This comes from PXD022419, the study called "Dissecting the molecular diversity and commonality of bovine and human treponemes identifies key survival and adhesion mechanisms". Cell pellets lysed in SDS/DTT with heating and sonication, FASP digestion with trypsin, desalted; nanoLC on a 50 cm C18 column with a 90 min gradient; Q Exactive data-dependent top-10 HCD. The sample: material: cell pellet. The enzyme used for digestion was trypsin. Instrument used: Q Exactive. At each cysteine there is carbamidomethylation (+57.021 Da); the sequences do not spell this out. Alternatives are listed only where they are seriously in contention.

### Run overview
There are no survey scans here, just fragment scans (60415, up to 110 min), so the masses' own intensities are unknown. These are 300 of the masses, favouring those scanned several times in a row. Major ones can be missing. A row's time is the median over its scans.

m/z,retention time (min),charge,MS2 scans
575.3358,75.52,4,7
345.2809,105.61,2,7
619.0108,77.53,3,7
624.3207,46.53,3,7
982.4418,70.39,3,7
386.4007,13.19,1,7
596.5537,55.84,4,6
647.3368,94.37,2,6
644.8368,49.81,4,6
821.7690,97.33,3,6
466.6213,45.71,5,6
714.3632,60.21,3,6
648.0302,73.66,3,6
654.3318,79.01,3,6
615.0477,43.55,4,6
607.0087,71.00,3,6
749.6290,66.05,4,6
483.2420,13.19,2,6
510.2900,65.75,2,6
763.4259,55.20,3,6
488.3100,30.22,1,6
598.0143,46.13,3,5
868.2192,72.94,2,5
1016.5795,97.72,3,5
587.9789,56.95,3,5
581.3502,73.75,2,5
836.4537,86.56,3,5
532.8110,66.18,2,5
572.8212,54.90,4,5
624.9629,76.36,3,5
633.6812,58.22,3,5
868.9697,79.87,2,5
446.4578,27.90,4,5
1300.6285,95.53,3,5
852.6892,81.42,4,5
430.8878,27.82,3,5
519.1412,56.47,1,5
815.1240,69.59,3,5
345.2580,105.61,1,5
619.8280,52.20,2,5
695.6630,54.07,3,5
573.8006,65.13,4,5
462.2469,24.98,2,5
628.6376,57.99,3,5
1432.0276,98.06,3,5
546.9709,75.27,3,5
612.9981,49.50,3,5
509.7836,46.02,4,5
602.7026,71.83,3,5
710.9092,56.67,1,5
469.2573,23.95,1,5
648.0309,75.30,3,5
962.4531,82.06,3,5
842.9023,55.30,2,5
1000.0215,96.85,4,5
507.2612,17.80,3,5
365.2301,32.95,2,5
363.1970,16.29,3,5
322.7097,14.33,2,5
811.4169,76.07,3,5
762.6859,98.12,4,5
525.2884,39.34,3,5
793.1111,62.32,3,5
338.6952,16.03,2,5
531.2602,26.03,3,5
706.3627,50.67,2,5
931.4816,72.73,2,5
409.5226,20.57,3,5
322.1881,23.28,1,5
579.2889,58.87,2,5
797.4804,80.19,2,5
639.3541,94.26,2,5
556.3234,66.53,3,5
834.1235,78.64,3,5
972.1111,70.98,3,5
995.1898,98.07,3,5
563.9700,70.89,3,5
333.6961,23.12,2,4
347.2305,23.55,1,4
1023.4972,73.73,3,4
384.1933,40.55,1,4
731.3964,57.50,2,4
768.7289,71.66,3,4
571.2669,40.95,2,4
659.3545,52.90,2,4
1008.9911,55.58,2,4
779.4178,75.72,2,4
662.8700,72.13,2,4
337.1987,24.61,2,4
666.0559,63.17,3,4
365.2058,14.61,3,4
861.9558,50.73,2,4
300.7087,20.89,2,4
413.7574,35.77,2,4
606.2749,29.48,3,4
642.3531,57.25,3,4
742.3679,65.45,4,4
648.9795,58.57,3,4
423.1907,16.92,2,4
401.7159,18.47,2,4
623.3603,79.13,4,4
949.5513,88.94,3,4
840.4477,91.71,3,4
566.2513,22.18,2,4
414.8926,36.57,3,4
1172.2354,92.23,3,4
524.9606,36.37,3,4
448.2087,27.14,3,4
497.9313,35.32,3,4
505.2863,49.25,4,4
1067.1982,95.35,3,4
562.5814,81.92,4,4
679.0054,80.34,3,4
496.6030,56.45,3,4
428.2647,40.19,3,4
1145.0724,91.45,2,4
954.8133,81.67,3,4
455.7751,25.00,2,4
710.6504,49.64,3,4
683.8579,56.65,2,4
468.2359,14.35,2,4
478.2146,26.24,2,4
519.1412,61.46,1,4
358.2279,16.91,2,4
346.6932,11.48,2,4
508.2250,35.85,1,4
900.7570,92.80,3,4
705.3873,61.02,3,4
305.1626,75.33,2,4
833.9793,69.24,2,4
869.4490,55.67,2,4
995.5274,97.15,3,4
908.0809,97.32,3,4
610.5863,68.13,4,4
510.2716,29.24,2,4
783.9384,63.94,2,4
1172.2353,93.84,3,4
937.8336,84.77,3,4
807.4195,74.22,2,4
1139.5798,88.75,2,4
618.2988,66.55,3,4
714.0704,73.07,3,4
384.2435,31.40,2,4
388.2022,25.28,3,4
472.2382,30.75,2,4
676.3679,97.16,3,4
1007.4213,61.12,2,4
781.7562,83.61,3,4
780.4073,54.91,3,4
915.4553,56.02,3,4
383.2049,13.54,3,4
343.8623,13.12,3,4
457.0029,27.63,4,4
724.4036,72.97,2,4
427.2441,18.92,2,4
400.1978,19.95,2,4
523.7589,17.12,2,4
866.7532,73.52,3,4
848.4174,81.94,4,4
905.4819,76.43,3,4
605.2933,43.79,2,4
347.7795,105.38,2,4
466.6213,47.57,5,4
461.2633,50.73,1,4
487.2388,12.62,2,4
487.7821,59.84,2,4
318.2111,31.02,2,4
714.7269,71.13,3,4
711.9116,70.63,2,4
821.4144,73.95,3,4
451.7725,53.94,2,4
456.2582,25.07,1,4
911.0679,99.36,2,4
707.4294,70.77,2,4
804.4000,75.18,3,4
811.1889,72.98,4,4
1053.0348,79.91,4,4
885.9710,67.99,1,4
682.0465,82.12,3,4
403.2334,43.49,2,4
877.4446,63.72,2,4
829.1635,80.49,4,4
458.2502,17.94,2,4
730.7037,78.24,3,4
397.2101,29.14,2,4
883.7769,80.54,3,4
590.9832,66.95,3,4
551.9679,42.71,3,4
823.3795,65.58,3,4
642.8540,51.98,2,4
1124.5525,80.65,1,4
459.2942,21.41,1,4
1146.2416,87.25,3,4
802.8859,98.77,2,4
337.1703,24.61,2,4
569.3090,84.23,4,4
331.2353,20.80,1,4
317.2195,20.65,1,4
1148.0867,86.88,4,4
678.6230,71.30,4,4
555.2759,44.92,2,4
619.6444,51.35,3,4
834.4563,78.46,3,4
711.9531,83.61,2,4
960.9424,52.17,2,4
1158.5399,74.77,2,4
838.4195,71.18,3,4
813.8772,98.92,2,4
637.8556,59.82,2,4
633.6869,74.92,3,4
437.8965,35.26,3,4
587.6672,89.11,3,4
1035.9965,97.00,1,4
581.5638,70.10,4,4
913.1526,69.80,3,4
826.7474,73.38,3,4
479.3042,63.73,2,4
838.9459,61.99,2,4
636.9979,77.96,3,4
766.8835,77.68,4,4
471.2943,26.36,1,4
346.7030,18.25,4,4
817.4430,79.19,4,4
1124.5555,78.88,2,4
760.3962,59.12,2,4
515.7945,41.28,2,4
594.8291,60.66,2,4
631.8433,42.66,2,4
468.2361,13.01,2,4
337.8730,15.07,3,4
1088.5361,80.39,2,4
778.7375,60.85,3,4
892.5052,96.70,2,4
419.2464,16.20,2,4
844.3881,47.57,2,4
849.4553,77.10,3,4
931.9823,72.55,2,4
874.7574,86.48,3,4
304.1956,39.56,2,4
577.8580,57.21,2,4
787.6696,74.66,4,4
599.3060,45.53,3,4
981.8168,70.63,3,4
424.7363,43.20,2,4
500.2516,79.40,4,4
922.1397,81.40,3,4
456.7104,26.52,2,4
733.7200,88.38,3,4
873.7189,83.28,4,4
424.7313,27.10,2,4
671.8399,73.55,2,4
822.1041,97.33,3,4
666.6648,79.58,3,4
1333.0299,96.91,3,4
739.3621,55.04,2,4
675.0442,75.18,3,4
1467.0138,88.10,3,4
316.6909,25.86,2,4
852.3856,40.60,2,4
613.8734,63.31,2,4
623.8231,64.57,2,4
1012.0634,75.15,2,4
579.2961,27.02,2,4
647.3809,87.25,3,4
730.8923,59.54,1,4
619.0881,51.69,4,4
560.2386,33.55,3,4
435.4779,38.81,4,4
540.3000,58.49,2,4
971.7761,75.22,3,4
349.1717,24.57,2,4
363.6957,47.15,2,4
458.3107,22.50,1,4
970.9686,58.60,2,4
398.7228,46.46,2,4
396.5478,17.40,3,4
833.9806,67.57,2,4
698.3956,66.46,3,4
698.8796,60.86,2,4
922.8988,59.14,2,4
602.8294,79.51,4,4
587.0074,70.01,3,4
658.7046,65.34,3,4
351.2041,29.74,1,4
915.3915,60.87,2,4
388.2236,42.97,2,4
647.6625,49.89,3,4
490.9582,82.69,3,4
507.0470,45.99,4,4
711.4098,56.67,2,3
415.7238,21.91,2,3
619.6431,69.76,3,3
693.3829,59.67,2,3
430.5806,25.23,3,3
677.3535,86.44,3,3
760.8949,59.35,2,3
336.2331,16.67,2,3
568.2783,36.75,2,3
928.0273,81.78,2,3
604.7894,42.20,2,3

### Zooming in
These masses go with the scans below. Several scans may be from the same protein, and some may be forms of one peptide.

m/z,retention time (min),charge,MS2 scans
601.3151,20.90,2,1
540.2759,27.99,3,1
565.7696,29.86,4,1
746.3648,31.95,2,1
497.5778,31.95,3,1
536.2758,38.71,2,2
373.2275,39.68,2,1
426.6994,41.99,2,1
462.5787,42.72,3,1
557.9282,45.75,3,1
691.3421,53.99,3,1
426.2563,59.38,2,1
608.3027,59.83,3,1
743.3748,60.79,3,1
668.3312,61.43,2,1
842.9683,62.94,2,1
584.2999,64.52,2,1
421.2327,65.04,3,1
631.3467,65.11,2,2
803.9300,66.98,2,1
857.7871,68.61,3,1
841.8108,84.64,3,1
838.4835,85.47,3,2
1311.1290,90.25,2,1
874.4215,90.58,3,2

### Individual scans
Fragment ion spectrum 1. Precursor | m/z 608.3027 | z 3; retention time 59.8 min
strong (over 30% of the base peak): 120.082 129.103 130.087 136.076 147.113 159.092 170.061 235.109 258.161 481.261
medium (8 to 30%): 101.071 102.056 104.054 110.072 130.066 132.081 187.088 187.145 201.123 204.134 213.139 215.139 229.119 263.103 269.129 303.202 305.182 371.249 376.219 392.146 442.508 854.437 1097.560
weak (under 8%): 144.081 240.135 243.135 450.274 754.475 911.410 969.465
Putative peptide: DFEIKDYPYYIATGK (prob. 99%)
Source protein: LTA synthase family protein (FUT82_00920, A0AAE6IRA5, Treponema phagedenis)
Peaks accounted for: 147.113 = y1; 204.134 = y2; 305.182 = y3; 376.219 = y4; 854.437 = y14²⁺; 263.103 = b2; 392.146 = b3; 911.410 = b7; 129.103 = y1-H2O; 130.087 = y1-NH3; 235.109 = a2; 102.056 = imm. E; 120.082 = imm. F; 136.076 = imm. Y

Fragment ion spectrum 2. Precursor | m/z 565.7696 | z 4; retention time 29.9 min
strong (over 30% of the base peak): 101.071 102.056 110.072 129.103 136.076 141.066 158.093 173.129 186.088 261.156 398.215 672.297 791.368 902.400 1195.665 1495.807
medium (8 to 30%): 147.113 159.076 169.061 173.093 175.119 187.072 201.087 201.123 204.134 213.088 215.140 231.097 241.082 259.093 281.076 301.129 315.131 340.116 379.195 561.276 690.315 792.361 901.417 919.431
Putative peptide: NAEELGEEKNNIQTEYHGGK (prob. 99%)
Source protein: FG-GAP repeat protein (TPHV1_20059, A0A0B7GVG0, Treponema phagedenis)
Peaks accounted for: 147.113 = y1; 204.134 = y2; 261.156 = y3; 398.215 = y4; 561.276 = y5; 690.315 = y6; 791.368 = y7; 919.431 = y8; 186.088 = b2; 315.131 = b3; 129.103 = y1-H2O; 901.417 = y8-H2O; 902.400 = y8-NH3; 169.061 = b2-NH3; 158.093 = a2; 159.076 = int GE-CO; 173.093 = int AE-CO; 187.072 = int GE; 201.087 = int AE; 213.088 = int TE-H2O; 231.097 = int TE; 241.082 = int EE-H2O; 259.093 = int EE; 301.129 = int YH; 101.071 = imm. Q; 102.056 = imm. E; 110.072 = imm. H; 136.076 = imm. Y

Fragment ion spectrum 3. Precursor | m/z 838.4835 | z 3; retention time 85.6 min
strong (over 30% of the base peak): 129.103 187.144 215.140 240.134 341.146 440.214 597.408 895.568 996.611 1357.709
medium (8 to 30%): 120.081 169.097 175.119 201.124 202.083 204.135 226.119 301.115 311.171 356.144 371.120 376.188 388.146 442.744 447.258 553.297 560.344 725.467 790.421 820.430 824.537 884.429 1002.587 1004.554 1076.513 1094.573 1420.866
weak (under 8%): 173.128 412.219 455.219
Putative peptide: QGNIIDGWPIPAAAITAVQPLVIR (prob. 90%)
Source protein: FG-GAP repeat protein (TPHV1_20059, A0A0B7GVG0, Treponema phagedenis)
Peaks accounted for: 175.119 = y1; 597.408 = y5; 725.467 = y6; 824.537 = y7; 895.568 = y8; 996.611 = y9; 884.429 = b8; 1094.573 = b10; 240.134 = int PAA; 311.171 = int PAAA

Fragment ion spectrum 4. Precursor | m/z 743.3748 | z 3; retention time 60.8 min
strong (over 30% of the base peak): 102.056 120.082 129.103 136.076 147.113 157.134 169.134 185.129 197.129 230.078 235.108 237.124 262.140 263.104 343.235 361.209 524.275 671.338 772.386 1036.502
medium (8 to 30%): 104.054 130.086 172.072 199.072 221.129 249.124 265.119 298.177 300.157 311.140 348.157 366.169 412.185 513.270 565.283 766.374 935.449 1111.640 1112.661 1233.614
Putative peptide: unknown
Several fragments fit a peptide of similar m/z: AIDNVGNVSEPVTYTFYVDK, 3+, precursor 744.37. Ions: 147.113 = y1; 185.129 = b2; 262.140 = y2; 300.157 = b3; 361.209 = y3; 513.270 = b5; 524.275 = y4; 671.338 = y5; 772.386 = y6; 935.449 = y7; 1036.502 = y8

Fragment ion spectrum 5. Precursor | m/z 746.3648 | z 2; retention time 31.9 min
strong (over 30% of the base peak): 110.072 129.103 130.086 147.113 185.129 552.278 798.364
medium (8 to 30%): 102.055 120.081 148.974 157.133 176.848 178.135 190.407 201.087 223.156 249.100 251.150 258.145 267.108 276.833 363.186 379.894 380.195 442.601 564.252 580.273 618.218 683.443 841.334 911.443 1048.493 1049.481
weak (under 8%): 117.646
Putative peptide: IAEEHLSFSNSEK with an M+1 precursor (prob. 99%)
Source protein: LTA synthase family protein (FUT82_00920, A0AAE6IRA5, Treponema phagedenis)
Peaks accounted for: 147.113 = y1; 363.186 = y3; 564.252 = y5; 798.364 = y7; 911.443 = y8; 1048.493 = y9; 185.129 = b2; 580.273 = b5; 129.103 = y1-H2O; 130.086 = y1-NH3; 258.145 = y2-H2O; 157.133 = a2; 552.278 = a5; 201.087 = int AE; 223.156 = int HL-CO; 249.100 = int EH-H2O; 251.150 = int HL; 267.108 = int EH; 380.195 = int EHL; 102.055 = imm. E; 110.072 = imm. H; 120.081 = imm. F

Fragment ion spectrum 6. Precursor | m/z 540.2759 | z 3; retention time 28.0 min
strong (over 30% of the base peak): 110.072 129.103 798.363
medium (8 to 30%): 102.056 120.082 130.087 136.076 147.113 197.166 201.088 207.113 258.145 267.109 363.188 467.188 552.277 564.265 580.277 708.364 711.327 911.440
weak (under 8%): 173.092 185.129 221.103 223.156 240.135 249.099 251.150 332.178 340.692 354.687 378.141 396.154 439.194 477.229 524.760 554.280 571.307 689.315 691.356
Putative peptide: KIAEEHLSFSNSEK (prob. 99%)
Source protein: LTA synthase family protein (FUT82_00920, A0AAE6IRA5, Treponema phagedenis)
Peaks accounted for: 147.113 = y1; 363.188 = y3; 477.229 = y4; 564.265 = y5; 711.327 = y6; 798.363 = y7; 911.440 = y8; 524.760 = y9²⁺; 689.315 = y12²⁺; 571.307 = b5; 708.364 = b6; 354.687 = b6²⁺; 129.103 = y1-H2O; 130.087 = y1-NH3; 258.145 = y2-H2O; 173.092 = y3-H2O²⁺; 580.277 = y10-H2O²⁺; 554.280 = b5-NH3; 185.129 = int IA; 201.088 = int AE; 223.156 = int HL-CO; 249.099 = int EH-H2O; 251.150 = int HL; 267.109 = int EH; 467.188 = int AEEH; 102.056 = imm. E; 110.072 = imm. H; 120.082 = imm. F

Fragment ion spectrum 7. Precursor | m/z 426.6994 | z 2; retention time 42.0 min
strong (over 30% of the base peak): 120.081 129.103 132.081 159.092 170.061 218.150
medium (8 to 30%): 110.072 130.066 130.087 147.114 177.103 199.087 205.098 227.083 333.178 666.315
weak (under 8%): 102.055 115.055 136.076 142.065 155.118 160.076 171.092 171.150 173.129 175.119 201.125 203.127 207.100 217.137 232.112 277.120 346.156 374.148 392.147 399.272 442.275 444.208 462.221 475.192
Putative peptide: WGFEDAK (prob. 99%)
Source protein: LTA synthase family protein (FUT82_00920, A0AAE6IRA5, Treponema phagedenis)
Peaks accounted for: 147.114 = y1; 218.150 = y2; 333.178 = y3; 462.221 = y4; 666.315 = y6; 129.103 = y1-H2O; 130.087 = y1-NH3; 201.125 = y2-NH3; 444.208 = y4-H2O; 177.103 = int GF-CO; 205.098 = int GF; 277.120 = int FE; 392.147 = int FED; 102.055 = imm. E; 120.081 = imm. F; 159.092 = imm. W

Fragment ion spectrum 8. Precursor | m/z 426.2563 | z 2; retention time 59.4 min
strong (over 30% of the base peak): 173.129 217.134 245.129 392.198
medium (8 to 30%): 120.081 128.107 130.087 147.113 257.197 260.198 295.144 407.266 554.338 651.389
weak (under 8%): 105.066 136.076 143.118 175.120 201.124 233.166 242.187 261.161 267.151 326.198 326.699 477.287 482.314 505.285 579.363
Putative peptide: SIPFFLK (prob. 90%)
Source protein: FG-GAP repeat protein (TPHV1_20059, A0A0B7GVG0, Treponema phagedenis)
Peaks accounted for: 147.113 = y1; 260.198 = y2; 407.266 = y3; 554.338 = y4; 651.389 = y5; 326.198 = y5²⁺; 201.124 = b2; 130.087 = y1-NH3; 242.187 = y2-H2O; 173.129 = a2; 217.134 = int PF-CO; 233.166 = int FL-CO; 245.129 = int PF; 261.161 = int FL; 267.151 = int FF-CO; 295.144 = int FF; 392.198 = int PFF; 505.285 = int IPFF; 120.081 = imm. F

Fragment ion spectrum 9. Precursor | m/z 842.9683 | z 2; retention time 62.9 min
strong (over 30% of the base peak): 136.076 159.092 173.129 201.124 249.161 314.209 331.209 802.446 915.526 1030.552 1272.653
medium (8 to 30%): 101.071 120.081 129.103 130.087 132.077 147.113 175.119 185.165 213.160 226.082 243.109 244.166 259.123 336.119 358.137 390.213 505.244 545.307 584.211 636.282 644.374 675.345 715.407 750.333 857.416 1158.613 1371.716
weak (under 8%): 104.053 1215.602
Putative peptide: SILVNQDISAVVDGVR (prob. 99%)
Source protein: FG-GAP repeat protein (TPHV1_20059, A0A0B7GVG0, Treponema phagedenis)
Peaks accounted for: 175.119 = y1; 331.209 = y3; 545.307 = y5; 644.374 = y6; 715.407 = y7; 802.446 = y8; 915.526 = y9; 1030.552 = y10; 1158.613 = y11; 1272.653 = y12; 1371.716 = y13; 201.124 = b2; 314.209 = b3; 173.129 = a2; 185.165 = int LV-CO; 213.160 = int LV; 243.109 = int NQ; 358.137 = int NQD; 101.071 = imm. Q

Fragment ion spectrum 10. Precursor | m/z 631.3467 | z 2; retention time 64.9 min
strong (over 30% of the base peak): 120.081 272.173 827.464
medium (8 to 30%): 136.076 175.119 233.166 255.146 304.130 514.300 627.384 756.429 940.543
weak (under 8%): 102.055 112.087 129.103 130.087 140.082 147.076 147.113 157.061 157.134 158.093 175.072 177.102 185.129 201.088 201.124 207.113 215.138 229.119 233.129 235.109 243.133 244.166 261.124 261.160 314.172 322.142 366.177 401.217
Putative peptide: SSFLAEIIEPR (prob. 99%)
Source protein: LTA synthase family protein (FUT82_00920, A0AAE6IRA5, Treponema phagedenis)
Peaks accounted for: 175.119 = y1; 272.173 = y2; 401.217 = y3; 514.300 = y4; 627.384 = y5; 756.429 = y6; 827.464 = y7; 940.543 = y8; 175.072 = b2; 322.142 = b3; 158.093 = y1-NH3; 255.146 = y2-NH3; 157.061 = b2-H2O; 304.130 = b3-H2O; 147.076 = a2; 157.134 = int LA-CO; 185.129 = int LA; 201.088 = int AE; 207.113 = int SF-CO; 215.138 = int EI-CO; 233.166 = int FL-CO; 235.109 = int SF; 243.133 = int EI; 261.160 = int FL; 314.172 = int LAE; 102.055 = imm. E; 112.087 = imm. R-NH3; 120.081 = imm. F

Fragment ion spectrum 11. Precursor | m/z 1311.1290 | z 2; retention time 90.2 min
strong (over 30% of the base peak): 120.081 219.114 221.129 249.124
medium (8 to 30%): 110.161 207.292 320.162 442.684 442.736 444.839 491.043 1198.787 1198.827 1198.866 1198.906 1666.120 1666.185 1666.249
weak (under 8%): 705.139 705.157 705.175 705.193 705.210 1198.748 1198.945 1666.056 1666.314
Putative peptide: TFAAFDFCPTILEAMGIQFNAEK (prob. 60%)
Source protein: LTA synthase family protein (FUT82_00920, A0AAE6IRA5, Treponema phagedenis), if the peptide is right
Peaks accounted for: 249.124 = b2; 320.162 = b3; 221.129 = a2; 219.114 = int FA; 120.081 = imm. F

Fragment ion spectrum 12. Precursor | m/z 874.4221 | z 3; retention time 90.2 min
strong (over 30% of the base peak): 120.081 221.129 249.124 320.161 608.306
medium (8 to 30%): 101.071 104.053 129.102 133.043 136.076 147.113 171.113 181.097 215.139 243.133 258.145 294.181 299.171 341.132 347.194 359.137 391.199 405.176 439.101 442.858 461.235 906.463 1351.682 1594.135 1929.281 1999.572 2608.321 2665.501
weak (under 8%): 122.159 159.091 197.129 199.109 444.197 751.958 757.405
Putative peptide: TFAAFDFCPTILEAMGIQFNAEK (prob. 90%)
Source protein: LTA synthase family protein (FUT82_00920, A0AAE6IRA5, Treponema phagedenis)
Peaks accounted for: 147.113 = y1; 347.194 = y3; 461.235 = y4; 608.306 = y5; 906.463 = y8; 249.124 = b2; 320.161 = b3; 391.199 = b4; 129.102 = y1-H2O; 258.145 = y2-H2O; 221.129 = a2; 171.113 = int GI; 181.097 = int PT-H2O; 197.129 = int TI-H2O; 199.109 = int PT; 215.139 = int TI; 243.133 = int LE; 299.171 = int GIQ; 359.137 = int CPT; 405.176 = int AAFD; 101.071 = imm. Q; 104.053 = imm. M; 120.081 = imm. F; 133.043 = imm. C(cam)

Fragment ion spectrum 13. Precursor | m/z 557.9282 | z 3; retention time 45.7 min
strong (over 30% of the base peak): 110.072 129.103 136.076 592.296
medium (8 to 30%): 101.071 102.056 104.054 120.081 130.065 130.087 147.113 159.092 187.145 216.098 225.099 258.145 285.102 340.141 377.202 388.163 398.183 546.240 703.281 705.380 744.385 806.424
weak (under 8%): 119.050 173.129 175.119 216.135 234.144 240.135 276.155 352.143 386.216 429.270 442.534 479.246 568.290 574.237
Putative peptide: HSYWEYTLSQTEK (prob. 99%)
Source protein: FG-GAP repeat protein (TPHV1_20059, A0A0B7GVG0, Treponema phagedenis)
Peaks accounted for: 147.113 = y1; 276.155 = y2; 377.202 = y3; 592.296 = y5; 705.380 = y6; 806.424 = y7; 225.099 = b2; 388.163 = b3; 574.237 = b4; 703.281 = b5; 352.143 = b5²⁺; 129.103 = y1-H2O; 130.087 = y1-NH3; 258.145 = y2-H2O; 130.065 = y2-NH3²⁺; 216.098 = int SQ; 101.071 = imm. Q; 102.056 = imm. E; 110.072 = imm. H; 136.076 = imm. Y; 159.092 = imm. W

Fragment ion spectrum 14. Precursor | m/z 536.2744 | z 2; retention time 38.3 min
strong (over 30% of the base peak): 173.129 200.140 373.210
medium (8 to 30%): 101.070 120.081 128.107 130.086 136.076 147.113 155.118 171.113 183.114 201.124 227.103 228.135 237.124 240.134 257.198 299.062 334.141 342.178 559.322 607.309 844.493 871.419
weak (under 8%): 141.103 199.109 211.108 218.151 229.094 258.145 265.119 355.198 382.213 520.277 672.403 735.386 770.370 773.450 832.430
Putative peptide: TVTYSFPEK (prob. 99%)
Source protein: LTA synthase family protein (FUT82_00920, A0AAE6IRA5, Treponema phagedenis)
Peaks accounted for: 147.113 = y1; 373.210 = y3; 520.277 = y4; 607.309 = y5; 770.370 = y6; 871.419 = y7; 201.124 = b2; 130.086 = y1-NH3; 258.145 = y2-H2O; 355.198 = y3-H2O; 183.114 = b2-H2O; 173.129 = a2; 199.109 = int PE-CO; 227.103 = int PE; 237.124 = int TY-CO; 265.119 = int TY; 120.081 = imm. F; 136.076 = imm. Y
Probable second peptide in the scan: NLATIGGNIAK, 2+, precursor 536.31. Ions: 218.151 = y2; 228.135 = b2; 559.322 = y6; 672.403 = y7; 773.450 = y8; 844.493 = y9

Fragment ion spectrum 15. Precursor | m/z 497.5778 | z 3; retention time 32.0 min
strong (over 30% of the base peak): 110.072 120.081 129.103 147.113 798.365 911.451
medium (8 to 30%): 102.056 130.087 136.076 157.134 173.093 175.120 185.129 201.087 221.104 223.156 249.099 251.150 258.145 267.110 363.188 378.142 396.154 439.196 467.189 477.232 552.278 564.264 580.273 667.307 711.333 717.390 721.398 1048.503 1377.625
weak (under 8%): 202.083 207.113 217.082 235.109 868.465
Against scan 6, the neutral mass is about 128.09 Da lighter. The peaks in common include that scan's y1, y3, y4, y5, y6, y7 and y8. Shifted by that mass: that scan's b6 to 580.273 (b5 here).
Putative peptide: IAEEHLSFSNSEK (prob. 99%)
Source protein: LTA synthase family protein (FUT82_00920, A0AAE6IRA5, Treponema phagedenis)
Peaks accounted for: 147.113 = y1; 363.188 = y3; 477.232 = y4; 564.264 = y5; 711.333 = y6; 798.365 = y7; 911.451 = y8; 1048.503 = y9; 1377.625 = y12; 185.129 = b2; 580.273 = b5; 129.103 = y1-H2O; 130.087 = y1-NH3; 258.145 = y2-H2O; 173.093 = y3-H2O²⁺; 157.134 = a2; 552.278 = a5; 201.087 = int AE; 202.083 = int SN; 207.113 = int SF-CO; 217.082 = int SE; 223.156 = int HL-CO; 235.109 = int SF; 249.099 = int EH-H2O; 251.150 = int HL; 267.110 = int EH; 378.142 = int EEH-H2O; 396.154 = int EEH; 467.189 = int AEEH; 102.056 = imm. E; 110.072 = imm. H; 120.081 = imm. F

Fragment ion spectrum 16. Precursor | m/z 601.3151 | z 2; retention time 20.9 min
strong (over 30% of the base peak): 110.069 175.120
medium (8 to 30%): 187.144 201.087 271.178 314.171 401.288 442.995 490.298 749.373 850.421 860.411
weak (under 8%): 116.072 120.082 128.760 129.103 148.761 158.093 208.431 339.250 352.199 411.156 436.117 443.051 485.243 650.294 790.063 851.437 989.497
Putative peptide: TLHTGSDTTLR (prob. 90%)
Source protein: FG-GAP repeat protein (TPHV1_20059, A0A0B7GVG0, Treponema phagedenis)
Peaks accounted for: 175.120 = y1; 490.298 = y4; 749.373 = y7; 850.421 = y8; 352.199 = b3; 158.093 = y1-NH3; 271.178 = y2-NH3; 485.243 = y9-H2O²⁺; 187.144 = a2; 110.069 = imm. H

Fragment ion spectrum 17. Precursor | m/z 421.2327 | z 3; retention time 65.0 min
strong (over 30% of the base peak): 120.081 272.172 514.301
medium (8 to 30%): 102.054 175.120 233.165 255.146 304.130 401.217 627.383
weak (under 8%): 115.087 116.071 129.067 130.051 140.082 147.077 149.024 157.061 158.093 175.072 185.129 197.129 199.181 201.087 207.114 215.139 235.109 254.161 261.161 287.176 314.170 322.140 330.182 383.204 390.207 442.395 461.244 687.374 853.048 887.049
Same neutral mass as scan 10, in a different charge state and at about the same time. Recurring here: scan 10's b2, b3, y1, y2, y3, y4 and y5.
Putative peptide: SSFLAEIIEPR (prob. 99%)
Source protein: LTA synthase family protein (FUT82_00920, A0AAE6IRA5, Treponema phagedenis)
Peaks accounted for: 175.120 = y1; 272.172 = y2; 401.217 = y3; 514.301 = y4; 627.383 = y5; 175.072 = b2; 322.140 = b3; 158.093 = y1-NH3; 254.161 = y2-H2O; 255.146 = y2-NH3; 383.204 = y3-H2O; 157.061 = b2-H2O; 304.130 = b3-H2O; 147.077 = a2; 185.129 = int LA; 201.087 = int AE; 207.114 = int SF-CO; 233.165 = int FL-CO; 235.109 = int SF; 261.161 = int FL; 314.170 = int LAE; 461.244 = int FLAE; 102.054 = imm. E; 120.081 = imm. F

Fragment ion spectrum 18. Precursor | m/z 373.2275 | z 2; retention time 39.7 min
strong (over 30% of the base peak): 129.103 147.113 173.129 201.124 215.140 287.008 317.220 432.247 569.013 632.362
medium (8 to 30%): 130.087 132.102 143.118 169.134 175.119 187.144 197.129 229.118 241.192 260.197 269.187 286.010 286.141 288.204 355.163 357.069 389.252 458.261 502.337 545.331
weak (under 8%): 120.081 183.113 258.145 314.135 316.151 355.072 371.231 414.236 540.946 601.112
Putative peptide: SILDGIK (prob. 90%)
Source protein: HAD superfamily hydrolase (TIGR01509 family) (HNP76_001448, A0A7W8G922, Treponema ruminis)
Peaks accounted for: 147.113 = y1; 260.197 = y2; 317.220 = y3; 432.247 = y4; 545.331 = y5; 201.124 = b2; 129.103 = y1-H2O; 130.087 = y1-NH3; 414.236 = y4-H2O; 183.113 = b2-H2O; 173.129 = a2; 286.141 = int LDG

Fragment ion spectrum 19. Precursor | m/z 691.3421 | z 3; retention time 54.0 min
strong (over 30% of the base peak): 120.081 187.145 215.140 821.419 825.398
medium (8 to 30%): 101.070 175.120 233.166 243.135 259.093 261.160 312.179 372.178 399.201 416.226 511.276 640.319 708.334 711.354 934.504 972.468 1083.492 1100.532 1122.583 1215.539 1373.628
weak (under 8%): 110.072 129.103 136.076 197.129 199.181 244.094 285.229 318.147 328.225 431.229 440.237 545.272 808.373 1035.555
Putative peptide: TLLEEIGTDQFNAEAQHR (prob. 99%)
Source protein: LTA synthase family protein (FUT82_00920, A0AAE6IRA5, Treponema phagedenis)
Peaks accounted for: 175.120 = y1; 312.179 = y2; 440.237 = y3; 511.276 = y4; 640.319 = y5; 711.354 = y6; 825.398 = y7; 972.468 = y8; 1373.628 = y12; 808.373 = y14²⁺; 215.140 = b2; 328.225 = b3; 1083.492 = y9-NH3; 197.129 = b2-H2O; 187.145 = a2; 243.135 = int LE; 244.094 = int DQ; 259.093 = int EE; 372.178 = int LEE; 110.072 = imm. H; 120.081 = imm. F
Probable second peptide in the scan: IFSTIIYEPGSR, 2+, precursor 691.87. Ions: 261.160 = b2; 416.226 = y4; 545.272 = y5; 708.334 = y6; 821.419 = y7; 934.504 = y8; 1035.555 = y9; 1122.583 = y10

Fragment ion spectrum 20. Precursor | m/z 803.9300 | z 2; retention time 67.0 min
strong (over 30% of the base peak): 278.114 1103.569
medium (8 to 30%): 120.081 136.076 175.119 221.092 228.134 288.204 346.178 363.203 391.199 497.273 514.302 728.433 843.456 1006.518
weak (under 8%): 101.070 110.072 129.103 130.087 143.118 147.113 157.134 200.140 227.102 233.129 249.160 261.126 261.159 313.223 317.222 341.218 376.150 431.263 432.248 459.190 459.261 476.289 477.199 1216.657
Putative peptide: YGGLLPYDTIPELR (prob. 99%)
Source protein: LTA synthase family protein (FUT82_00920, A0AAE6IRA5, Treponema phagedenis)
Peaks accounted for: 175.119 = y1; 288.204 = y2; 514.302 = y4; 728.433 = y6; 843.456 = y7; 1006.518 = y8; 1103.569 = y9; 1216.657 = y10; 221.092 = b2; 278.114 = b3; 391.199 = b4; 497.273 = y4-NH3; 363.203 = a4; 227.102 = int PE; 228.134 = int GGL; 233.129 = int PY-CO; 261.126 = int PY; 341.218 = int GGLL; 376.150 = int PYD; 477.199 = int PYDT; 136.076 = imm. Y

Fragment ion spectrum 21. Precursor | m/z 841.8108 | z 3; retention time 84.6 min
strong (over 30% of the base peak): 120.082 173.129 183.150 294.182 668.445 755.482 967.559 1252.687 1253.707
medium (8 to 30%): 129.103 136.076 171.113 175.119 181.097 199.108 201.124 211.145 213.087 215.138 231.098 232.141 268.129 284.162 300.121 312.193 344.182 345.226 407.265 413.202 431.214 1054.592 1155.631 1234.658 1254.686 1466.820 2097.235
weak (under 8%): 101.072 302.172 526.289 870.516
Putative peptide: SLTEIVGFPITLPTSPDSPLIIGR (prob. 99%)
Source protein: FG-GAP repeat protein (TPHV1_20059, A0A0B7GVG0, Treponema phagedenis)
Peaks accounted for: 175.119 = y1; 232.141 = y2; 345.226 = y3; 668.445 = y6; 755.482 = y7; 870.516 = y8; 967.559 = y9; 1054.592 = y10; 1155.631 = y11; 1252.687 = y12; 1466.820 = y14; 201.124 = b2; 302.172 = b3; 431.214 = b4; 284.162 = b3-H2O; 413.202 = b4-H2O; 526.289 = b5-H2O; 1253.707 = b12-H2O; 173.129 = a2; 171.113 = int IG; 181.097 = int PT-H2O; 183.150 = int PI-CO; 199.108 = int PT; 211.145 = int PI; 213.087 = int PD; 215.138 = int LT; 231.098 = int TE; 294.182 = int PIT-H2O; 300.121 = int SPD; 312.193 = int PIT; 344.182 = int LTE; 120.082 = imm. F

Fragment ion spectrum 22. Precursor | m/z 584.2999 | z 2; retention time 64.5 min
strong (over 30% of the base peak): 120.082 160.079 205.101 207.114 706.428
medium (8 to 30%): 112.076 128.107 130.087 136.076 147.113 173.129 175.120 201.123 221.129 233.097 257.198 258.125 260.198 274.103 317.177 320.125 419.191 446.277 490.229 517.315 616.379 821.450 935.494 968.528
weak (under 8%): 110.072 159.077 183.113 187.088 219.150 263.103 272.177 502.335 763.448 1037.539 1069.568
Putative peptide: MTGDFVAWLK (prob. 99%)
Source protein: LTA synthase family protein (FUT82_00920, A0AAE6IRA5, Treponema phagedenis)
Peaks accounted for: 147.113 = y1; 260.198 = y2; 446.277 = y3; 517.315 = y4; 616.379 = y5; 763.448 = y6; 935.494 = y8; 233.097 = b2; 130.087 = y1-NH3; 205.101 = a2; 274.103 = int TGD; 320.125 = int GDF; 419.191 = int GDFV; 120.082 = imm. F
Probable second peptide in the scan: VTFDGFLITR, 2+, precursor 584.82. Ions: 175.120 = y1; 201.123 = b2; 502.335 = y4; 706.428 = y6; 821.450 = y7; 968.528 = y8; 1069.568 = y9

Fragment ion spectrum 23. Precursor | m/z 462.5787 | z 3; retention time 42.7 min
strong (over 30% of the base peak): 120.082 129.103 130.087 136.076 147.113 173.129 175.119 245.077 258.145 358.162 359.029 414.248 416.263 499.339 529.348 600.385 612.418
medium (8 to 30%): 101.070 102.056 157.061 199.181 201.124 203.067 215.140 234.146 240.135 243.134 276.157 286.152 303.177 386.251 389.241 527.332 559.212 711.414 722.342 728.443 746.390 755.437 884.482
Putative peptide: SDNQNVQALLQR (prob. 99%)
Source protein: FG-GAP repeat protein (TPHV1_20059, A0A0B7GVG0, Treponema phagedenis)
Peaks accounted for: 175.119 = y1; 303.177 = y2; 416.263 = y3; 529.348 = y4; 600.385 = y5; 728.443 = y6; 203.067 = b2; 559.212 = b5; 286.152 = y2-NH3; 711.414 = y6-NH3; 101.070 = imm. Q
Probable second peptide in the scan: RKEILDELIEK, 3+, precursor 462.61. Ions: 147.113 = y1; 276.157 = y2; 389.241 = y3; 414.248 = b3; 527.332 = b4; 746.390 = y6; 884.482 = b7

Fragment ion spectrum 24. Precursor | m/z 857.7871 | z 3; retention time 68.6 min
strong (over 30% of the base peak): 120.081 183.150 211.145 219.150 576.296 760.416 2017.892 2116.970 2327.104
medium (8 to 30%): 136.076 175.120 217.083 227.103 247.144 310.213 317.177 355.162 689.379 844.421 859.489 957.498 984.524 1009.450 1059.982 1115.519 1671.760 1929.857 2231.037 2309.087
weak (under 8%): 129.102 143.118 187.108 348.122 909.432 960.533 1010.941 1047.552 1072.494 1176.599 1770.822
Putative peptide: WKEILNTTPETSTLIYYTLER (prob. 60%)
Source protein: FG-GAP repeat protein (TPHV1_20059, A0A0B7GVG0, Treponema phagedenis), if the peptide is right
Peaks accounted for: 175.120 = y1; 844.421 = y6; 957.498 = y7; 136.076 = imm. Y

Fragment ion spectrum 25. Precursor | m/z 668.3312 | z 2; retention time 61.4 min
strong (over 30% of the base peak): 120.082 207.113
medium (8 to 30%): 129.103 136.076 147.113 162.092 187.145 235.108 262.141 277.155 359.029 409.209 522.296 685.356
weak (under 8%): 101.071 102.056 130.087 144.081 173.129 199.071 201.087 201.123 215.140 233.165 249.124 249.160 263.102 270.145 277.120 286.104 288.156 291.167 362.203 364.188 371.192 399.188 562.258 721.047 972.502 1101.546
Putative peptide: SFESSIYLFDK (prob. 99%)
Source protein: FG-GAP repeat protein (TPHV1_20059, A0A0B7GVG0, Treponema phagedenis)
Peaks accounted for: 147.113 = y1; 262.141 = y2; 409.209 = y3; 522.296 = y4; 685.356 = y5; 972.502 = y8; 1101.546 = y9; 235.108 = b2; 129.103 = y1-H2O; 130.087 = y1-NH3; 207.113 = a2; 173.129 = int SI-CO; 201.123 = int SI; 249.124 = int FE-CO; 249.160 = int IY-CO; 263.102 = int FD; 270.145 = int SSI-H2O; 277.120 = int FE; 277.155 = int IY; 288.156 = int SSI; 364.188 = int SIY; 102.056 = imm. E; 120.082 = imm. F; 136.076 = imm. Y

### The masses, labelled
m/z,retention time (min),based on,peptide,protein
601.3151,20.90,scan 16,TLHTGSDTTLR,FG-GAP repeat protein (A0A0B7GVG0)
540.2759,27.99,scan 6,KIAEEHLSFSNSEK,LTA synthase family protein (A0AAE6IRA5)
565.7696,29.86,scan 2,NAEELGEEKNNIQTEYHGGK,FG-GAP repeat protein (A0A0B7GVG0)
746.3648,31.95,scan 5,IAEEHLSFSNSEK with an M+1 precursor,LTA synthase family protein (A0AAE6IRA5)
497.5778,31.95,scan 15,IAEEHLSFSNSEK,LTA synthase family protein (A0AAE6IRA5)
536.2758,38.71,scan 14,TVTYSFPEK,LTA synthase family protein (A0AAE6IRA5)
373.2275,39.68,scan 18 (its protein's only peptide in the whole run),SILDGIK,HAD superfamily hydrolase (TIGR01509 family) (A0A7W8G922) (rests on one peptide)
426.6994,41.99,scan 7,WGFEDAK,LTA synthase family protein (A0AAE6IRA5)
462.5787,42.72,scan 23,SDNQNVQALLQR,FG-GAP repeat protein (A0A0B7GVG0)
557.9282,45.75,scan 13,HSYWEYTLSQTEK,FG-GAP repeat protein (A0A0B7GVG0)
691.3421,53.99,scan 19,TLLEEIGTDQFNAEAQHR,LTA synthase family protein (A0AAE6IRA5)
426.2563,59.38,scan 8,SIPFFLK,FG-GAP repeat protein (A0A0B7GVG0)
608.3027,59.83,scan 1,DFEIKDYPYYIATGK,LTA synthase family protein (A0AAE6IRA5)
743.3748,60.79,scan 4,no label,-
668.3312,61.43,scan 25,SFESSIYLFDK,FG-GAP repeat protein (A0A0B7GVG0)
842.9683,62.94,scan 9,SILVNQDISAVVDGVR,FG-GAP repeat protein (A0A0B7GVG0)
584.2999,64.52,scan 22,MTGDFVAWLK,LTA synthase family protein (A0AAE6IRA5)
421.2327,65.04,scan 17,SSFLAEIIEPR,LTA synthase family protein (A0AAE6IRA5)
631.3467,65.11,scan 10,SSFLAEIIEPR,LTA synthase family protein (A0AAE6IRA5)
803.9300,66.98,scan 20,YGGLLPYDTIPELR,LTA synthase family protein (A0AAE6IRA5)
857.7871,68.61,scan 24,WKEILNTTPETSTLIYYTLER (uncertain),"FG-GAP repeat protein (A0A0B7GVG0), if the peptide is right"
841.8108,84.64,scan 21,SLTEIVGFPITLPTSPDSPLIIGR,FG-GAP repeat protein (A0A0B7GVG0)
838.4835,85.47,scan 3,QGNIIDGWPIPAAAITAVQPLVIR,FG-GAP repeat protein (A0A0B7GVG0)
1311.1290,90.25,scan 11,TFAAFDFCPTILEAMGIQFNAEK (uncertain),"LTA synthase family protein (A0AAE6IRA5), if the peptide is right"
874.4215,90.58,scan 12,TFAAFDFCPTILEAMGIQFNAEK,LTA synthase family protein (A0AAE6IRA5)

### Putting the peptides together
- Scans 1, 5, 6, 7, 10, 12, 14, 15, 17, 19, 20 and 22: 10 peptides of LTA synthase family protein (FUT82_00920, A0AAE6IRA5, Treponema phagedenis). These scans cover residues 165-173, 194-221, 302-316, 325-331, 387-396, 449-471 and 484-512 of its 514 residues. Scan 11 may belong here too.
- Scans 2, 3, 8, 9, 13, 16, 21, 23 and 25: 9 peptides of FG-GAP repeat protein (TPHV1_20059, A0A0B7GVG0, Treponema phagedenis). These scans cover residues 47-66, 227-239, 276-286, 339-350, 455-470, 552-558, 598-621 and 757-791 of its 949 residues. Scan 24 may belong here too.